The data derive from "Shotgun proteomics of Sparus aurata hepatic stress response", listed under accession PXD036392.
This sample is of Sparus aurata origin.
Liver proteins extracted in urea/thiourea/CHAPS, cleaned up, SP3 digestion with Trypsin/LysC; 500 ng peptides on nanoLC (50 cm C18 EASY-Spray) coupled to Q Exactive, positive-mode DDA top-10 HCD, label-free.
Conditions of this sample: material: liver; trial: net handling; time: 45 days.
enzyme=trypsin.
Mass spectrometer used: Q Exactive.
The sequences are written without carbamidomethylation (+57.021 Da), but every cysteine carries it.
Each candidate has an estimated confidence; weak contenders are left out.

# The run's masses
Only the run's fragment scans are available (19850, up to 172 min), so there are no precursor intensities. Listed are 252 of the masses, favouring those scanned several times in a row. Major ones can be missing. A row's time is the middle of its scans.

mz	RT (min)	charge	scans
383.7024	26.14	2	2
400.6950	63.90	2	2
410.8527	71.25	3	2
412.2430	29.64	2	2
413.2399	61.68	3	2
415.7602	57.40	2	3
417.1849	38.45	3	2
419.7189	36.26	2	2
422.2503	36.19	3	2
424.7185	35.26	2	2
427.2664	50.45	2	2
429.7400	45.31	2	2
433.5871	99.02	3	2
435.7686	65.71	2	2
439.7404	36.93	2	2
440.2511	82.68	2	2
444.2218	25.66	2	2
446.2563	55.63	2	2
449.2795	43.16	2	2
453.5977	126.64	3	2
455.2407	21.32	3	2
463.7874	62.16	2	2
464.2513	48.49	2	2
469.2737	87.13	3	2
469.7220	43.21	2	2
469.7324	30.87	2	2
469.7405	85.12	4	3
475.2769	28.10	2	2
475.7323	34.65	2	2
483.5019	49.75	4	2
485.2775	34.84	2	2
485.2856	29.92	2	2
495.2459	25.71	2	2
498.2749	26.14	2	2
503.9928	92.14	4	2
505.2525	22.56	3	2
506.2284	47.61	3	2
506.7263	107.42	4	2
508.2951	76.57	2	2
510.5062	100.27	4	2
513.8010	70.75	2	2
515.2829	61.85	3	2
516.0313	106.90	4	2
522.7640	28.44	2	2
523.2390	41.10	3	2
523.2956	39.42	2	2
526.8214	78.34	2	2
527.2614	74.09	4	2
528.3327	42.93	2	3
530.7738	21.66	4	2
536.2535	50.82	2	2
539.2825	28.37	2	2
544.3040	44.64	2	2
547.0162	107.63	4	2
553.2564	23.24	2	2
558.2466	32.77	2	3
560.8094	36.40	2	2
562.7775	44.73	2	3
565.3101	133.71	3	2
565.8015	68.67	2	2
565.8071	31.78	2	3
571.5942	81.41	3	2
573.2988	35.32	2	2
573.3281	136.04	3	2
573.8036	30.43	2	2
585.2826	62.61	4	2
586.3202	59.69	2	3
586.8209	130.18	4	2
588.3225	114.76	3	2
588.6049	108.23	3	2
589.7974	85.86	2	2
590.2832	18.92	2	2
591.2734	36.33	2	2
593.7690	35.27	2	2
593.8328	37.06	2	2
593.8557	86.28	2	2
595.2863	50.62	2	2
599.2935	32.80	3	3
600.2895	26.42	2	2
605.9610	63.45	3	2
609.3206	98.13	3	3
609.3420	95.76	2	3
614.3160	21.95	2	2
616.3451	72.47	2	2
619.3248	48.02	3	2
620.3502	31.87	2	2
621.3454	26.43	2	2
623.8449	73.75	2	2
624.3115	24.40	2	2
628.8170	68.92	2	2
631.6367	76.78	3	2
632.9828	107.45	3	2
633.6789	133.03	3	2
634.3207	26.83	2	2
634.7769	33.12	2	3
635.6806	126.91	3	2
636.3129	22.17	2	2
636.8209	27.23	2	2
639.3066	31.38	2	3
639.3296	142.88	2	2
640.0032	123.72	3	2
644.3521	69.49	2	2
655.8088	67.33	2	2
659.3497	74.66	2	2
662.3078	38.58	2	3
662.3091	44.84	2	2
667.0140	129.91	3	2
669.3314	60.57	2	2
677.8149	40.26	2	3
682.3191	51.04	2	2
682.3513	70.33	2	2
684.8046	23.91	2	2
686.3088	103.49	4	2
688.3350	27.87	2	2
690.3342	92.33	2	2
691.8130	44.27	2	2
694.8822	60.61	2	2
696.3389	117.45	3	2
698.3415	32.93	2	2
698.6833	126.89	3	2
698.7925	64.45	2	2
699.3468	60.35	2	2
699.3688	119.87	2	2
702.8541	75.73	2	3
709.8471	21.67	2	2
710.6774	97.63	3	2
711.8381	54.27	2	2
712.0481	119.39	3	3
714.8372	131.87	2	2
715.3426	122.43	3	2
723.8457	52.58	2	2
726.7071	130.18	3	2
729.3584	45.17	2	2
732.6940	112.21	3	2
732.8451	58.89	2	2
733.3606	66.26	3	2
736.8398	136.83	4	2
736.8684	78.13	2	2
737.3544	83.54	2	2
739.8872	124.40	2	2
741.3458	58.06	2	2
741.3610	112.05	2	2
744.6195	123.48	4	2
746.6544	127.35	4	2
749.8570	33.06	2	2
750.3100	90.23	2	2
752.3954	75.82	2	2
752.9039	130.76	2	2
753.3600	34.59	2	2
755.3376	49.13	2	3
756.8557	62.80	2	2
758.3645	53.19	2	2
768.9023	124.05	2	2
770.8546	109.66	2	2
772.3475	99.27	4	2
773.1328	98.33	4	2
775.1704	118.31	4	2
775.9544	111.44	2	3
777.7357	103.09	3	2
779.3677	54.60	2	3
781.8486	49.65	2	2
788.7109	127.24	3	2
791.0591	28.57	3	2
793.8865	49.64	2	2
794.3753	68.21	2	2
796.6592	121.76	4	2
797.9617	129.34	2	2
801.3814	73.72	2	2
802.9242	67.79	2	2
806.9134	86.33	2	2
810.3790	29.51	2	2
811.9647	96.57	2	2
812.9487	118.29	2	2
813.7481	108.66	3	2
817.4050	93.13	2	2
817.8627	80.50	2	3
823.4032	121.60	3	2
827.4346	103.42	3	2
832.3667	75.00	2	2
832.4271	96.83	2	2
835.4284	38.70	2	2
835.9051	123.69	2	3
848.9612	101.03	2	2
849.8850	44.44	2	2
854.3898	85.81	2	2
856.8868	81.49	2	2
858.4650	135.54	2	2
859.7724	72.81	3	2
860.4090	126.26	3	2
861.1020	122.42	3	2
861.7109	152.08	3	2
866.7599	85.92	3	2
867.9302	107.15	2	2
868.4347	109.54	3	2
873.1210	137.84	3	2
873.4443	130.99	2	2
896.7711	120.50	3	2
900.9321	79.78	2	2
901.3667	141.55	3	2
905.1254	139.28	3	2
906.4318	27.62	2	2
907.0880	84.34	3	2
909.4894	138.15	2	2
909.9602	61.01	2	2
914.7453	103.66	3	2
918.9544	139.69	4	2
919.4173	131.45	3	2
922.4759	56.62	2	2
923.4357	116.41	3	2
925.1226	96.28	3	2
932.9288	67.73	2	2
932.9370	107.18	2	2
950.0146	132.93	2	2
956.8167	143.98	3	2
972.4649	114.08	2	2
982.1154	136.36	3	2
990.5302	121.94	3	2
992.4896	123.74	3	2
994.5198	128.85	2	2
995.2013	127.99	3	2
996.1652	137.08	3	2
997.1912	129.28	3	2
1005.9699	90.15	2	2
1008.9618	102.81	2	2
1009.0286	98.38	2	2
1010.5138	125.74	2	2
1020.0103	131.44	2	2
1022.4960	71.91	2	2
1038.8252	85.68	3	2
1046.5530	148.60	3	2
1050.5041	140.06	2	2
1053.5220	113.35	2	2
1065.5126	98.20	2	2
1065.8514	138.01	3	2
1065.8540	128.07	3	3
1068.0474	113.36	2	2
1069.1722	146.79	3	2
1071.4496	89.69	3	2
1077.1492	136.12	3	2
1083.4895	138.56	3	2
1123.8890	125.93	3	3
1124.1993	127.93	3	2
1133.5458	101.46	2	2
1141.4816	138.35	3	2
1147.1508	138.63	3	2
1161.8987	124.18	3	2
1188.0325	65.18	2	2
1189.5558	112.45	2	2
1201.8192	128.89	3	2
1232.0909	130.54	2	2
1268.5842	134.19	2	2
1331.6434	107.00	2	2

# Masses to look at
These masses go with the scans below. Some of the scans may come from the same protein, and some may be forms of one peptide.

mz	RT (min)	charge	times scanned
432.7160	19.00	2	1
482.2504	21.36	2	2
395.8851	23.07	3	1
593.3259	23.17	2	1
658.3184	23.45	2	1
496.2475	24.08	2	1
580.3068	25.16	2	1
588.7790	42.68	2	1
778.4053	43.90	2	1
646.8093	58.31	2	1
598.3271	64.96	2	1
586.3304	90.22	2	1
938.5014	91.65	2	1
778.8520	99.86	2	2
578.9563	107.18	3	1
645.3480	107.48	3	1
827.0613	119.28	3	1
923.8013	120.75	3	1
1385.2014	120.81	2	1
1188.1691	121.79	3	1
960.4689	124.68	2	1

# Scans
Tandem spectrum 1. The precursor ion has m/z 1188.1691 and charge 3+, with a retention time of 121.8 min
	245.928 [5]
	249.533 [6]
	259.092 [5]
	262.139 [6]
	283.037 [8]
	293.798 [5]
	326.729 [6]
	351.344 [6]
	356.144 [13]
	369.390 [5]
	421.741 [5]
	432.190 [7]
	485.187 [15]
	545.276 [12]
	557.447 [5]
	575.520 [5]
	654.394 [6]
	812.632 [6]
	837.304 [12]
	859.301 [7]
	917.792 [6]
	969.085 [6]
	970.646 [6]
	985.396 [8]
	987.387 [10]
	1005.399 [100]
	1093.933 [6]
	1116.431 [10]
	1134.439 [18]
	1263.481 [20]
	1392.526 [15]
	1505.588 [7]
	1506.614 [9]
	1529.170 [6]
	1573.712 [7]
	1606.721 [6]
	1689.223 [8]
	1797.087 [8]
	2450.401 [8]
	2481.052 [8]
Putative peptide: LSMNVGLDEQIEDEPEEELEEEPAEDDSEDK
Probability correct: 0.90
Fragment annotation: 259.092: EE internal; 262.139: y2; 356.144: EPE internal; 432.190: SMNV internal; 485.187: EPEE internal; 545.276: b5; 837.304: y7; 987.387: y9-H2O; 1005.399: y9; 1116.431: y10-H2O; 1134.439: y10; 1263.481: y11; 1392.526: y12; 1573.712: b14

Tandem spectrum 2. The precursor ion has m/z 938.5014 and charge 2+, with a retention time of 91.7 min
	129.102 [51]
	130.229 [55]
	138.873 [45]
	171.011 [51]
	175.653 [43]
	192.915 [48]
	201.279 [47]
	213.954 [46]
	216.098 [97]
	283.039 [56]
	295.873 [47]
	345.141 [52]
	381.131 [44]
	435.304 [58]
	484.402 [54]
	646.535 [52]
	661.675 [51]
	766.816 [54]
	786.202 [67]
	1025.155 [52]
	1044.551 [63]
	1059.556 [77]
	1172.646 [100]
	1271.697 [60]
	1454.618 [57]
Putative peptide: TNEFIVIHNGIITNYK
Probability correct: 0.90
Fragment annotation: 129.102: y1-H2O; 216.098: b2; 345.141: b3; 1059.556: y9; 1172.646: y10; 1271.697: y11

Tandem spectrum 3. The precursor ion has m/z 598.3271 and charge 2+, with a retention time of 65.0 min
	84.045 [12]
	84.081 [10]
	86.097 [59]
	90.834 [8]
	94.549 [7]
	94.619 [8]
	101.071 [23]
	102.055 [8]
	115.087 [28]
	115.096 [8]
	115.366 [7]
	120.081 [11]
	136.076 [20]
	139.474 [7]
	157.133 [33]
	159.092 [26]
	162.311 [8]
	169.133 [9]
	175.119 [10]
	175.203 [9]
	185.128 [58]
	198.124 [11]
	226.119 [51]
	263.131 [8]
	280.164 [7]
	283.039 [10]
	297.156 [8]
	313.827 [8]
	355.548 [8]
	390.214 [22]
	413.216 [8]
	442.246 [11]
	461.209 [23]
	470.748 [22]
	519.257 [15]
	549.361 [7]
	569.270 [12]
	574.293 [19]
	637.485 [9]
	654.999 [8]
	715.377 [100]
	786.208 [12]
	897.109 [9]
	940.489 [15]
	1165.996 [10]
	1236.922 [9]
Putative peptide: LAAPQPVEGWK
Probability correct: 0.99
Fragment annotation: 84.045: imm. E-H2O; 84.081: imm. K-NH3; 86.097: imm. L/I; 101.071: imm. Q; 102.055: imm. E; 157.133: a2; 159.092: imm. W; 185.128: b2; 198.124: PQ-CO internal; 226.119: PQ internal; 297.156: APQ internal; 390.214: y3; 413.216: y7-H2O++; 470.748: y8++; 519.257: y4; 569.270: PVEGW internal; 715.377: y6; 940.489: y8

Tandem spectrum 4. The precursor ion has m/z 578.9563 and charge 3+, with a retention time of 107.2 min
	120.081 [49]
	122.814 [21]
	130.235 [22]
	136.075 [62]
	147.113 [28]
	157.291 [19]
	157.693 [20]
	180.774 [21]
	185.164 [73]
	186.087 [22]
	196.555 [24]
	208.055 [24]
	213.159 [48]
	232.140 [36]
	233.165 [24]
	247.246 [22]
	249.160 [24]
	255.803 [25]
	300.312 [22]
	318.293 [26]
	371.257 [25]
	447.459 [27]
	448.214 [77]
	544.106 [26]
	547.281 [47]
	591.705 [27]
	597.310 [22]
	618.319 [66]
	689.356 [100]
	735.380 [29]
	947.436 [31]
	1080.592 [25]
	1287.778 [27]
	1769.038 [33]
Putative peptide: VIFLEDDDVAAVSEGR
Probability correct: 0.90
Fragment annotation: 120.081: imm. F; 185.164: a2; 213.159: b2; 232.140: y2; 448.214: y4; 547.281: y5; 618.319: y6; 689.356: y7; 947.436: b8

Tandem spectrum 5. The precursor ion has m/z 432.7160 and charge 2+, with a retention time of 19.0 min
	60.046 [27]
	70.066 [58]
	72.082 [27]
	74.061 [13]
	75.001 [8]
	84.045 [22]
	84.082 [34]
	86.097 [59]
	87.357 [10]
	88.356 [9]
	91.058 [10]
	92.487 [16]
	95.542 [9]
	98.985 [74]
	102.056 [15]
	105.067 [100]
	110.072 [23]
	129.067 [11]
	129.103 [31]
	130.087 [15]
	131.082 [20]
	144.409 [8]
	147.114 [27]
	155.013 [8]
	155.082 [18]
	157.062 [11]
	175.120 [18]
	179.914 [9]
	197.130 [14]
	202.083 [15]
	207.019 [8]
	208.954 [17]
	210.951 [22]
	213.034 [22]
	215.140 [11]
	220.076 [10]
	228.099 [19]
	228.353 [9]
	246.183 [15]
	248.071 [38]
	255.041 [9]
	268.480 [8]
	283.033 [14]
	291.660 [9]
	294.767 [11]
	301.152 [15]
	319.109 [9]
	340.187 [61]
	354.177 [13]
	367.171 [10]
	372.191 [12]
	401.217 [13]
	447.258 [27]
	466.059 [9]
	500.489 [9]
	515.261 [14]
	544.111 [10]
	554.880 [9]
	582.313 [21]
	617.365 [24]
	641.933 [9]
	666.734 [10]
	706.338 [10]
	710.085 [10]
Putative peptide: SCAVSNVK
Probability correct: 0.98
Fragment annotation: 60.046: a1; 72.082: imm. V; 84.082: imm. K-NH3; 129.103: y1-H2O; 130.087: y1-NH3; 147.114: y1; 220.076: a2; 246.183: y2; 248.071: b2; 319.109: b3; 447.258: y4; 617.365: y6

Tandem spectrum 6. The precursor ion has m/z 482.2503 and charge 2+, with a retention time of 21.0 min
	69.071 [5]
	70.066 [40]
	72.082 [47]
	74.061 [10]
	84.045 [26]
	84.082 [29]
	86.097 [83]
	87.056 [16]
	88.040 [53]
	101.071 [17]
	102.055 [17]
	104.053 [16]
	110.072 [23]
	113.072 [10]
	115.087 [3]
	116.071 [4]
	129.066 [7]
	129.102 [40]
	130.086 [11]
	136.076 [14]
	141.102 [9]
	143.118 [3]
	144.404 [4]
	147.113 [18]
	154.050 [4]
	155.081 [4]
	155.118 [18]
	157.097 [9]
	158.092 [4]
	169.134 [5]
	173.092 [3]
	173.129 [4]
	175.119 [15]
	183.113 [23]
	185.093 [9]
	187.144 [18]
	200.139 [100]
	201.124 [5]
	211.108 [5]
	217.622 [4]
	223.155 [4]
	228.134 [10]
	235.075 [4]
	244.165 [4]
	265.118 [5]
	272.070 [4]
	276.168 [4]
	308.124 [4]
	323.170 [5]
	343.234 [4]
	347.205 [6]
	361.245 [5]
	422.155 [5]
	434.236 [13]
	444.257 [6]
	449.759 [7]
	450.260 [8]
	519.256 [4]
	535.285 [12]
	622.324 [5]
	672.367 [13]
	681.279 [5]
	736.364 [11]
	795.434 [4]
Putative peptide: NINNM[Oxidation]TIK
Probability correct: 0.98
Fragment annotation: 74.061: imm. T; 84.082: imm. K-NH3; 86.097: imm. L/I; 87.056: a1; 104.053: imm. M; 129.102: y1-H2O; 130.086: y1-NH3; 147.113: y1; 200.139: a2; 211.108: b2-NH3; 228.134: b2; 343.234: y3-H2O; 361.245: y3; 622.324: y5; 672.367: y6-CH4SO; 736.364: y6

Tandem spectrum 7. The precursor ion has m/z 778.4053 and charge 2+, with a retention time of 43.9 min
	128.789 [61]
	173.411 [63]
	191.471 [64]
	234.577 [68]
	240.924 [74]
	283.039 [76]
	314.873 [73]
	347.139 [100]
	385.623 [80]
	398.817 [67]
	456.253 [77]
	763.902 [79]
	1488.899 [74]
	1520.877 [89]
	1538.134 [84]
Putative peptide: SCVLNLEQRPSPR
Probability correct: 0.60
Fragment annotation: 347.139: b3; 456.253: y4

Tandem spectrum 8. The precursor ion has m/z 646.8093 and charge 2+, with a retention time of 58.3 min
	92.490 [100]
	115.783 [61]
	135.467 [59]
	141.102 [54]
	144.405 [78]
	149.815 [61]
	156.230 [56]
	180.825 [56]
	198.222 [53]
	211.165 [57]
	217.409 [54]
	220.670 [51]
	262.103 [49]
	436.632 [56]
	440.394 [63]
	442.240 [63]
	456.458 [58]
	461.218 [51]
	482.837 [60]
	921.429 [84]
Putative peptide: no confident match

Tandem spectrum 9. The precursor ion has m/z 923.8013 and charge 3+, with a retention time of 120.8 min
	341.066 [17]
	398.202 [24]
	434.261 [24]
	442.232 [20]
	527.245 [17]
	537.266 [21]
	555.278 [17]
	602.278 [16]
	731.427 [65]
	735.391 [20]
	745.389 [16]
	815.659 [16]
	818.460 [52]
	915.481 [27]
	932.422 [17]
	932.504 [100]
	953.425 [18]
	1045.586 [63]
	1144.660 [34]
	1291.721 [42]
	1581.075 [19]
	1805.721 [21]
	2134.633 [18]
Putative peptide: GLETTATYDPATQEFVLNSPTVSSIK
Probability correct: 0.90
Fragment annotation: 398.202: PATQ internal; 434.261: y4; 527.245: PATQE internal; 555.278: b6-H2O; 731.427: y7; 818.460: y8; 915.481: y9-NH3; 932.504: y9; 1045.586: y10; 1144.660: y11; 1291.721: y12

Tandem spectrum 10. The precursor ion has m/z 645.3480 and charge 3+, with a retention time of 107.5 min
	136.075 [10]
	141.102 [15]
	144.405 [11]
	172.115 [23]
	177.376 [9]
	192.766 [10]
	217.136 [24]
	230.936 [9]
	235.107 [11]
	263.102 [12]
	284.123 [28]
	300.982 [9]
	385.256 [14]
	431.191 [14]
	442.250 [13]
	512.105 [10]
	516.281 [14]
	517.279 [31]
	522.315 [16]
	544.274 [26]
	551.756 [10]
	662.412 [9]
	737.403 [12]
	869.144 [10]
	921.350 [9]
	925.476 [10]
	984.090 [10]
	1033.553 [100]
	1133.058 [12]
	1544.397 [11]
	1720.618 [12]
Putative peptide: MIPADFLIPAQSQHPIR
Probability correct: 0.90
Fragment annotation: 217.136: a2; 284.123: PAD internal; 385.256: y3; 431.191: PADF internal; 517.279: y9++; 522.315: y4; 544.274: PADFL internal; 737.403: y6; 1033.553: y9

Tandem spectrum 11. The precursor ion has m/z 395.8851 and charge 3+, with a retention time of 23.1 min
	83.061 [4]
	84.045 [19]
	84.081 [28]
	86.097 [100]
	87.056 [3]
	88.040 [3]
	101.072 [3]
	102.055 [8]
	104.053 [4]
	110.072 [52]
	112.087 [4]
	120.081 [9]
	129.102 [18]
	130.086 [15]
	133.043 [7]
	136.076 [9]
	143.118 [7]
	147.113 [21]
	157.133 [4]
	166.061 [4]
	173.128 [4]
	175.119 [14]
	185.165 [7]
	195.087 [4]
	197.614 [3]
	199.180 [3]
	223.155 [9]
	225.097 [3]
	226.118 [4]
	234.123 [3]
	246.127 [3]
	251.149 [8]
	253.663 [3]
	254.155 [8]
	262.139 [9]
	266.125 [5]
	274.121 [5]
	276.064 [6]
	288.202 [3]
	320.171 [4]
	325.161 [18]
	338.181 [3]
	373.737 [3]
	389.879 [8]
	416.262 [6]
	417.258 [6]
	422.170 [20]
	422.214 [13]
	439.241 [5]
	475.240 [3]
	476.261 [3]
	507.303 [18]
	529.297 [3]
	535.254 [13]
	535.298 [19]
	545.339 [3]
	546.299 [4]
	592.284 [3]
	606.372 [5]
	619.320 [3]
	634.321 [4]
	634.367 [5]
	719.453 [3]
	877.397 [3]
Putative peptide: QGRPIVICDK
Probability correct: 0.99
Fragment annotation: 84.045: imm. Q-NH3; 84.081: imm. K-NH3; 86.097: imm. L/I; 88.040: imm. D; 101.072: a1; 112.087: imm. R-NH3; 129.102: y1-H2O; 130.086: y1-NH3; 133.043: imm. C(cam); 147.113: y1; 246.127: IC-CO internal; 262.139: y2; 274.121: IC internal; 276.064: CD internal; 325.161: b3-NH3; 373.737: b7-H2O++; 389.879: p-H2O+++; 422.170: y3; 422.214: b4-NH3; 439.241: b4; 529.297: y9++; 535.254: y4; 535.298: b5-NH3; 634.321: y5; 634.367: b6-NH3
Apparently also in the isolation window: LHSIHLSDEENKR/4 at m/z 395.21, with 175.119: y1; 251.149: b2; 338.181: b3; 417.258: y3; 546.299: y4; 877.397: y7

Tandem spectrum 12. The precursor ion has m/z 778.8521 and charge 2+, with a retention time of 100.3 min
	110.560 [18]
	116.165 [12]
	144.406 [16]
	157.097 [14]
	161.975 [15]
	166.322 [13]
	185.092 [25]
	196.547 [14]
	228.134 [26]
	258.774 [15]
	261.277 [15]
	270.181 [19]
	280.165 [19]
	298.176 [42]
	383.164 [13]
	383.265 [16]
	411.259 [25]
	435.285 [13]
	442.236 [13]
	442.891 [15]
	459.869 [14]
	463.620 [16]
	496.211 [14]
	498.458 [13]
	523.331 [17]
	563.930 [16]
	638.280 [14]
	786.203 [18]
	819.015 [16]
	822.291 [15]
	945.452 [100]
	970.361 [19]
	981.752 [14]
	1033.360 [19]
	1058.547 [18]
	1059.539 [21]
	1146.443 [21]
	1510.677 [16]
Putative peptide: SPLIIFSDCDM[Oxidation]DK
Probability correct: 0.90
Fragment annotation: 157.097: a2; 185.092: b2; 270.181: a3; 280.165: b3-H2O; 298.176: b3; 383.265: a4; 411.259: b4; 822.291: y7-CH4SO; 1033.360: y8; 1146.443: y9

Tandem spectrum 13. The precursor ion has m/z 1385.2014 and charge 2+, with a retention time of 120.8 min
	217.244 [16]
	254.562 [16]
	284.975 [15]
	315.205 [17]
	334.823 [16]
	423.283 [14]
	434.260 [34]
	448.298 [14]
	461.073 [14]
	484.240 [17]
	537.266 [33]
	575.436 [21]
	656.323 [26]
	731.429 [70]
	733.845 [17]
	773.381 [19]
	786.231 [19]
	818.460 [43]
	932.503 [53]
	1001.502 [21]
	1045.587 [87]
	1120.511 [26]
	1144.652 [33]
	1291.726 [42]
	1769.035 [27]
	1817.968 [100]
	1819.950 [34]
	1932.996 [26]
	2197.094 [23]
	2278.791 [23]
The same neutral mass as scan 9, at another charge and at about the same time. The peaks in common include scan 9's y4, y7, y8, y9, y10, y11 and y12.
Putative peptide: GLETTATYDPATQEFVLNSPTVSSIK
Probability correct: 0.90
Fragment annotation: 434.260: y4; 484.240: b5-H2O; 656.323: b7-H2O; 731.429: y7; 818.460: y8; 932.503: y9; 1045.587: y10; 1120.511: b11; 1144.652: y11; 1291.726: y12; 1817.968: y17; 1932.996: y18; 2197.094: y20

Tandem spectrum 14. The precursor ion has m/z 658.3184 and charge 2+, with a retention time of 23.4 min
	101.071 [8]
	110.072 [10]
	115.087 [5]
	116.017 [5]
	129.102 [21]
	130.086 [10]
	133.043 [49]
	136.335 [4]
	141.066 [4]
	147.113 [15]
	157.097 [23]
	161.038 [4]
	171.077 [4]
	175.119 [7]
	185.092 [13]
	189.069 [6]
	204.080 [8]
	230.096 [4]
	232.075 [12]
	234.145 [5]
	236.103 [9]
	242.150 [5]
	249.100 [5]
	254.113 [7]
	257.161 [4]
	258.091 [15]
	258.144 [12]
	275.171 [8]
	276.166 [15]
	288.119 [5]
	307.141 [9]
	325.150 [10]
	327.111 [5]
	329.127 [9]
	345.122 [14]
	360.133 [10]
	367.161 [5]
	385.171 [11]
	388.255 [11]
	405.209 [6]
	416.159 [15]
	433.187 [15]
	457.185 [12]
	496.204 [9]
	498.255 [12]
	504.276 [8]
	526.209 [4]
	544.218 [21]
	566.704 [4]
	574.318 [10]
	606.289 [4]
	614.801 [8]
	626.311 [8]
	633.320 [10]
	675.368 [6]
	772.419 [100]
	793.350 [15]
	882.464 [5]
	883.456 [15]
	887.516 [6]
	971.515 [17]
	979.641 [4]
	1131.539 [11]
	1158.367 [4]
Putative peptide: SPCAQPTGELQK
Probability correct: 0.99
Fragment annotation: 101.071: imm. Q; 129.102: y1-H2O; 130.086: y1-NH3; 133.043: imm. C(cam); 147.113: y1; 157.097: a2; 185.092: b2; 204.080: CA-CO internal; 230.096: PC-CO internal; 232.075: CA internal; 242.150: LQ internal; 257.161: y2-H2O; 258.091: PC internal; 258.144: y2-NH3; 275.171: y2; 288.119: TGE internal; 327.111: b3-H2O; 329.127: PCA internal; 345.122: b3; 360.133: CAQ internal; 385.171: PTGE internal; 388.255: y3; 416.159: b4; 457.185: PCAQ internal; 498.255: PTGEL internal; 526.209: b5-H2O; 544.218: b5; 574.318: y5; 606.289: y11-NH3++; 614.801: y11++; 626.311: PTGELQ internal; 675.368: y6; 772.419: y7; 882.464: y8-H2O; 883.456: y8-NH3; 971.515: y9; 1131.539: y10

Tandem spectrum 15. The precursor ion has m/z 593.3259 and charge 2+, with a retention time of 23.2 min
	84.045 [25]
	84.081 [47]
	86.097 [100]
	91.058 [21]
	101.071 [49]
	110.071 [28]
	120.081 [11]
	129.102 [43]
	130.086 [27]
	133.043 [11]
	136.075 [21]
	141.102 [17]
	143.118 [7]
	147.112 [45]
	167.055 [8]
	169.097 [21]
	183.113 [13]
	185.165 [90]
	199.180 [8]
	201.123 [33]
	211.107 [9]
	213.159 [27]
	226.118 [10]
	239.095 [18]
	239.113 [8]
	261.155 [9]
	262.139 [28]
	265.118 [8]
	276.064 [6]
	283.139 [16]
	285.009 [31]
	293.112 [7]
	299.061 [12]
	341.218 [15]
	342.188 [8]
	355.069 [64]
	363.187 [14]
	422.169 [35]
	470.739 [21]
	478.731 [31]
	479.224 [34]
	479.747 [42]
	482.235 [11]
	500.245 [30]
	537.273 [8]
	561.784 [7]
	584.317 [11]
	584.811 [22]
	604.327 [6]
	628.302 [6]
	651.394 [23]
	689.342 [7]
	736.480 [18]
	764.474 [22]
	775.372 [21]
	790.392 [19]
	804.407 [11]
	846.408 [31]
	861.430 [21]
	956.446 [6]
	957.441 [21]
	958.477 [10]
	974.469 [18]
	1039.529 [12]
Same neutral mass as scan 11, in a different charge state and at about the same time. Recurring here: scan 11's y1, y2 and y3.
Putative peptide: QGRPIVICDK
Probability correct: 0.98
Fragment annotation: 84.045: imm. Q-NH3; 84.081: imm. K-NH3; 86.097: imm. L/I; 101.071: a1; 129.102: y1-H2O; 130.086: y1-NH3; 133.043: imm. C(cam); 147.112: y1; 262.139: y2; 342.188: b3; 422.169: y3; 584.317: p-H2O++; 584.811: p-NH3++; 651.394: b6; 736.480: a7; 764.474: b7; 1039.529: b9
Apparently also in the isolation window: EVPATEEAVNK/2 at m/z 593.80, with 261.155: y2; 689.342: y6; 790.392: y7; 861.430: y8; 958.477: y9

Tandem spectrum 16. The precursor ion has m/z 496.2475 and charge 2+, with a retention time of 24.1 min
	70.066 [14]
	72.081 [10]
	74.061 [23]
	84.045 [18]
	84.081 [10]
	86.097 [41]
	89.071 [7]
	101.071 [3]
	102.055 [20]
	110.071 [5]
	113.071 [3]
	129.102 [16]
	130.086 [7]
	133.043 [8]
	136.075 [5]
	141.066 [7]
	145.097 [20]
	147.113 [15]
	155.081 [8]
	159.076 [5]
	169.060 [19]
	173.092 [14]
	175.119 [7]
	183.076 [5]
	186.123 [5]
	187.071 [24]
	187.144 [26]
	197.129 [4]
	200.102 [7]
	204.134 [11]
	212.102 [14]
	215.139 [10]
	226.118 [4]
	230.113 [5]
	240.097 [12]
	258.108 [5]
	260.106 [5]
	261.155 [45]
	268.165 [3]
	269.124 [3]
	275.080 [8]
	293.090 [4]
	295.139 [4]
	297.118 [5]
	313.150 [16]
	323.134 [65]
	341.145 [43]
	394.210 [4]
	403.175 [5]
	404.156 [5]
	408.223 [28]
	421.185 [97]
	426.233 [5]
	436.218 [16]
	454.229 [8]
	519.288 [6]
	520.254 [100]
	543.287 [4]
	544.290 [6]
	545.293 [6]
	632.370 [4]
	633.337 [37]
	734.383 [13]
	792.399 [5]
Putative peptide: EGATLVCGGK
Probability correct: 0.99
Fragment annotation: 72.081: imm. V; 74.061: imm. T; 84.045: imm. E-H2O; 84.081: imm. K-NH3; 86.097: imm. L/I; 102.055: a1; 129.102: y1-H2O; 130.086: y1-NH3; 133.043: imm. C(cam); 145.097: AT-CO internal; 147.113: y1; 155.081: AT-H2O internal; 159.076: a2; 169.060: b2-H2O; 173.092: AT internal; 186.123: y2-H2O; 187.071: b2; 187.144: TL-CO internal; 197.129: TL-H2O internal; 204.134: y2; 215.139: TL internal; 230.113: a3; 240.097: b3-H2O; 258.108: b3; 260.106: VC internal; 261.155: y3; 275.080: CGG internal; 341.145: b4-H2O; 394.210: y8-H2O++; 403.175: y4-H2O; 404.156: y4-NH3; 421.185: y4; 454.229: b5-H2O; 520.254: y5; 633.337: y6; 734.383: y7

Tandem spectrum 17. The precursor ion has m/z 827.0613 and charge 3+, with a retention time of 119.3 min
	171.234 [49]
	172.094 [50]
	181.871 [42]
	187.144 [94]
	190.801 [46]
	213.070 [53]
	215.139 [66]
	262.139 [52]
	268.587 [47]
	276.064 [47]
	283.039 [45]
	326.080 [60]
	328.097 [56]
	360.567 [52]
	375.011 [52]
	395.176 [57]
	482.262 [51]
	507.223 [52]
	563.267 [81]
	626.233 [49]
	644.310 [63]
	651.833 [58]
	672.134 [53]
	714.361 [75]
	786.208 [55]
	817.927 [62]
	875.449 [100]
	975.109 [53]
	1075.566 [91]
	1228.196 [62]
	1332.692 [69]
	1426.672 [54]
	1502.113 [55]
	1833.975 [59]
Putative peptide: TINPTDGM[Oxidation]AICDVSLAQISDVDK
Probability correct: 0.60
Fragment annotation: 187.144: a2; 215.139: b2; 262.139: y2; 563.267: y5; 875.449: y8; 1075.566: y10

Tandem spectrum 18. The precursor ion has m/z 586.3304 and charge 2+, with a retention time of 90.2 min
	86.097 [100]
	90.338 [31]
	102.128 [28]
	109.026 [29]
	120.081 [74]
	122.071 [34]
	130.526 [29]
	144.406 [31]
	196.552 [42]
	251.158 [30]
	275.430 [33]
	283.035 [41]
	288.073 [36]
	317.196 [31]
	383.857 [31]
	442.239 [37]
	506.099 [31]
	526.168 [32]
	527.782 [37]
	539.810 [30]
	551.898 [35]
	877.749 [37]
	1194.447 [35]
Putative peptide: ARVDSLNIQR
Probability correct: 0.60
Fragment annotation: 86.097: imm. L/I; 442.239: b4

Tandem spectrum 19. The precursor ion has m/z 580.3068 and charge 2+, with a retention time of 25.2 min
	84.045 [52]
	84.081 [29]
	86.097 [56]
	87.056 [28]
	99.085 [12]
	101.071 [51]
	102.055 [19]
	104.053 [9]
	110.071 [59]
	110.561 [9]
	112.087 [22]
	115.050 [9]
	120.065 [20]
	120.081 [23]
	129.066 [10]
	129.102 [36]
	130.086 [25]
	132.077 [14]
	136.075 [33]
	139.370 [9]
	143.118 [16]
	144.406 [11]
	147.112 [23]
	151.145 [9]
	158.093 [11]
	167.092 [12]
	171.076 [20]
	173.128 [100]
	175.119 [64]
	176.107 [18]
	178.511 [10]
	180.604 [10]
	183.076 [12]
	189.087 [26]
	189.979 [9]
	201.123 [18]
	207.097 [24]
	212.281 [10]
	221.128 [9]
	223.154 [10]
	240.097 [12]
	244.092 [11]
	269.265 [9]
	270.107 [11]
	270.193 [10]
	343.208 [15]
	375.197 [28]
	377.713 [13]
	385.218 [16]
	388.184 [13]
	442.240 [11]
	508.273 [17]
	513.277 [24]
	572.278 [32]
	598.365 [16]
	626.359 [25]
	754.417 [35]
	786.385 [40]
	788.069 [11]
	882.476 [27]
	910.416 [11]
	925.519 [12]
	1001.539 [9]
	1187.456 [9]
Putative peptide: LRDQLQQAST
Probability correct: 0.99
Fragment annotation: 84.045: imm. Q-NH3; 86.097: imm. L/I; 101.071: imm. Q; 102.055: y1-H2O; 112.087: imm. R-NH3; 120.065: y1; 189.087: y2-H2O; 207.097: y2; 270.193: b2; 377.713: b6++; 385.218: b3; 388.184: y4-H2O; 513.277: b4; 598.365: a5; 626.359: b5; 754.417: b6; 882.476: b7

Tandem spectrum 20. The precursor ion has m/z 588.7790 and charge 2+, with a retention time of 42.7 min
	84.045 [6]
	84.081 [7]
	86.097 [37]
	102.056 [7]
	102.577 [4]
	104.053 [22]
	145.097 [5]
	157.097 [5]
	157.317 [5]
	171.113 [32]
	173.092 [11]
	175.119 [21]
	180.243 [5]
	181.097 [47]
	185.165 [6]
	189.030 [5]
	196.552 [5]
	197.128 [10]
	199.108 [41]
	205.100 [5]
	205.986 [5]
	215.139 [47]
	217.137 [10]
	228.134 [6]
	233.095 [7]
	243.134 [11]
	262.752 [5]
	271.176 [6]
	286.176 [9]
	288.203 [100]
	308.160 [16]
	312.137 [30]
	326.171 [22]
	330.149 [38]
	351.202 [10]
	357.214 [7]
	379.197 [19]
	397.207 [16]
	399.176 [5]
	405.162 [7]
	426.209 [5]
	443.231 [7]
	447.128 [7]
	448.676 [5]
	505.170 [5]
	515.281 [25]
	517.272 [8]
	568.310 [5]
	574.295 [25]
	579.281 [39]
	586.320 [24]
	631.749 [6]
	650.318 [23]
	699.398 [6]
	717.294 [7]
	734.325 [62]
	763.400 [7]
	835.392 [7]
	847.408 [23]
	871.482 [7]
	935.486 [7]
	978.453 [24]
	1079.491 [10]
Putative peptide: PTMICGGGDIR
Probability correct: 0.99
Fragment annotation: 86.097: imm. L/I; 104.053: imm. M; 171.113: a2; 175.119: y1; 181.097: b2-H2O; 199.108: b2; 205.100: TM-CO internal; 233.095: TM internal; 271.176: y2-NH3; 288.203: y2; 312.137: b3-H2O; 330.149: b3; 405.162: MIC internal; 443.231: b4; 517.272: y5; 574.295: y6; 734.325: y7; 847.408: y8; 978.453: y9; 1079.491: y10

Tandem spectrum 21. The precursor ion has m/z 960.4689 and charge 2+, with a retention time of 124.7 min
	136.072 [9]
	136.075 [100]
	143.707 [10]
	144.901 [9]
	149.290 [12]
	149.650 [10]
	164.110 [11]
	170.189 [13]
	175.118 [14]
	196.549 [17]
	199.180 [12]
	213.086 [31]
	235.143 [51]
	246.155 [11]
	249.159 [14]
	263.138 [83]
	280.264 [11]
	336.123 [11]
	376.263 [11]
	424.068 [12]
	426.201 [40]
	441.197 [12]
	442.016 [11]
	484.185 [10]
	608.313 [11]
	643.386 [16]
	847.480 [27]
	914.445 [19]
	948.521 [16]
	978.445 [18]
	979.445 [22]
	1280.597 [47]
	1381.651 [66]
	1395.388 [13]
Putative peptide: YVYITGCDTGFGNLLAR
Probability correct: 0.99
Fragment annotation: 136.075: imm. Y; 175.118: y1; 235.143: a2; 246.155: y2; 263.138: b2; 426.201: b3; 643.386: y6; 847.480: y8; 948.521: y9; 1280.597: y12; 1381.651: y13

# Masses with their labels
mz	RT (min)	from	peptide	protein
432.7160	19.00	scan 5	SCAVSNVK	ALDH1L1
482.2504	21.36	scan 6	NINNM[Oxidation]TIK	ALDH1L1
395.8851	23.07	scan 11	QGRPIVICDK	GFPT1
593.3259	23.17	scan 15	QGRPIVICDK	GFPT1
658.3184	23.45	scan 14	SPCAQPTGELQK	NAA50
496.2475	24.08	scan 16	EGATLVCGGK	ALDH1L1
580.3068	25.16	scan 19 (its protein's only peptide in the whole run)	LRDQLQQAST	TTC27 (rests on one peptide)
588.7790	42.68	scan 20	PTMICGGGDIR	Proproteinase E-like (A0A671WL09)
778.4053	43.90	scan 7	SCVLNLEQRPSPR (uncertain)	Sulfotransferase (A0A671VI54), if the peptide is right
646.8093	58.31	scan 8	unknown	-
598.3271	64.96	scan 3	LAAPQPVEGWK	Carboxylesterase type B domain-containing protein (A0A671U713)
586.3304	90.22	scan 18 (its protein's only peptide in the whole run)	ARVDSLNIQR (uncertain)	MYOM2, if the peptide is right (rests on one peptide)
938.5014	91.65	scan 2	TNEFIVIHNGIITNYK	GFPT1
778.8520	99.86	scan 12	SPLIIFSDCDM[Oxidation]DK	ALDH1L1
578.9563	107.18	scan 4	VIFLEDDDVAAVSEGR	GFPT1
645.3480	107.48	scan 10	MIPADFLIPAQSQHPIR	GPI
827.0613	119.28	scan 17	TINPTDGM[Oxidation]AICDVSLAQISDVDK (uncertain)	ALDH1L1, if the peptide is right
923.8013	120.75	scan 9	GLETTATYDPATQEFVLNSPTVSSIK	ACOX1
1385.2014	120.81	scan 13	GLETTATYDPATQEFVLNSPTVSSIK	ACOX1
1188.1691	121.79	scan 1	LSMNVGLDEQIEDEPEEELEEEPAEDDSEDK	HSP90B1
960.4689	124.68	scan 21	YVYITGCDTGFGNLLAR	DHRS9

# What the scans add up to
- Scans 2, 4, 11 and 15: 3 peptides of glutamine--fructose-6-phosphate transaminase (isomerizing) (GFPT1, A0A671UJ77). These scans cover residues 115-130, 274-289 and 614-623 of its 682 residues.
- Scans 5, 6, 12 and 16: 4 peptides of Aldehyde dehydrogenase 1 family member L1 (ALDH1L1, A0A671UEE5). These scans cover residues 460-467, 709-716, 726-738 and 816-825 of its 950 residues. Scan 17 may belong here too.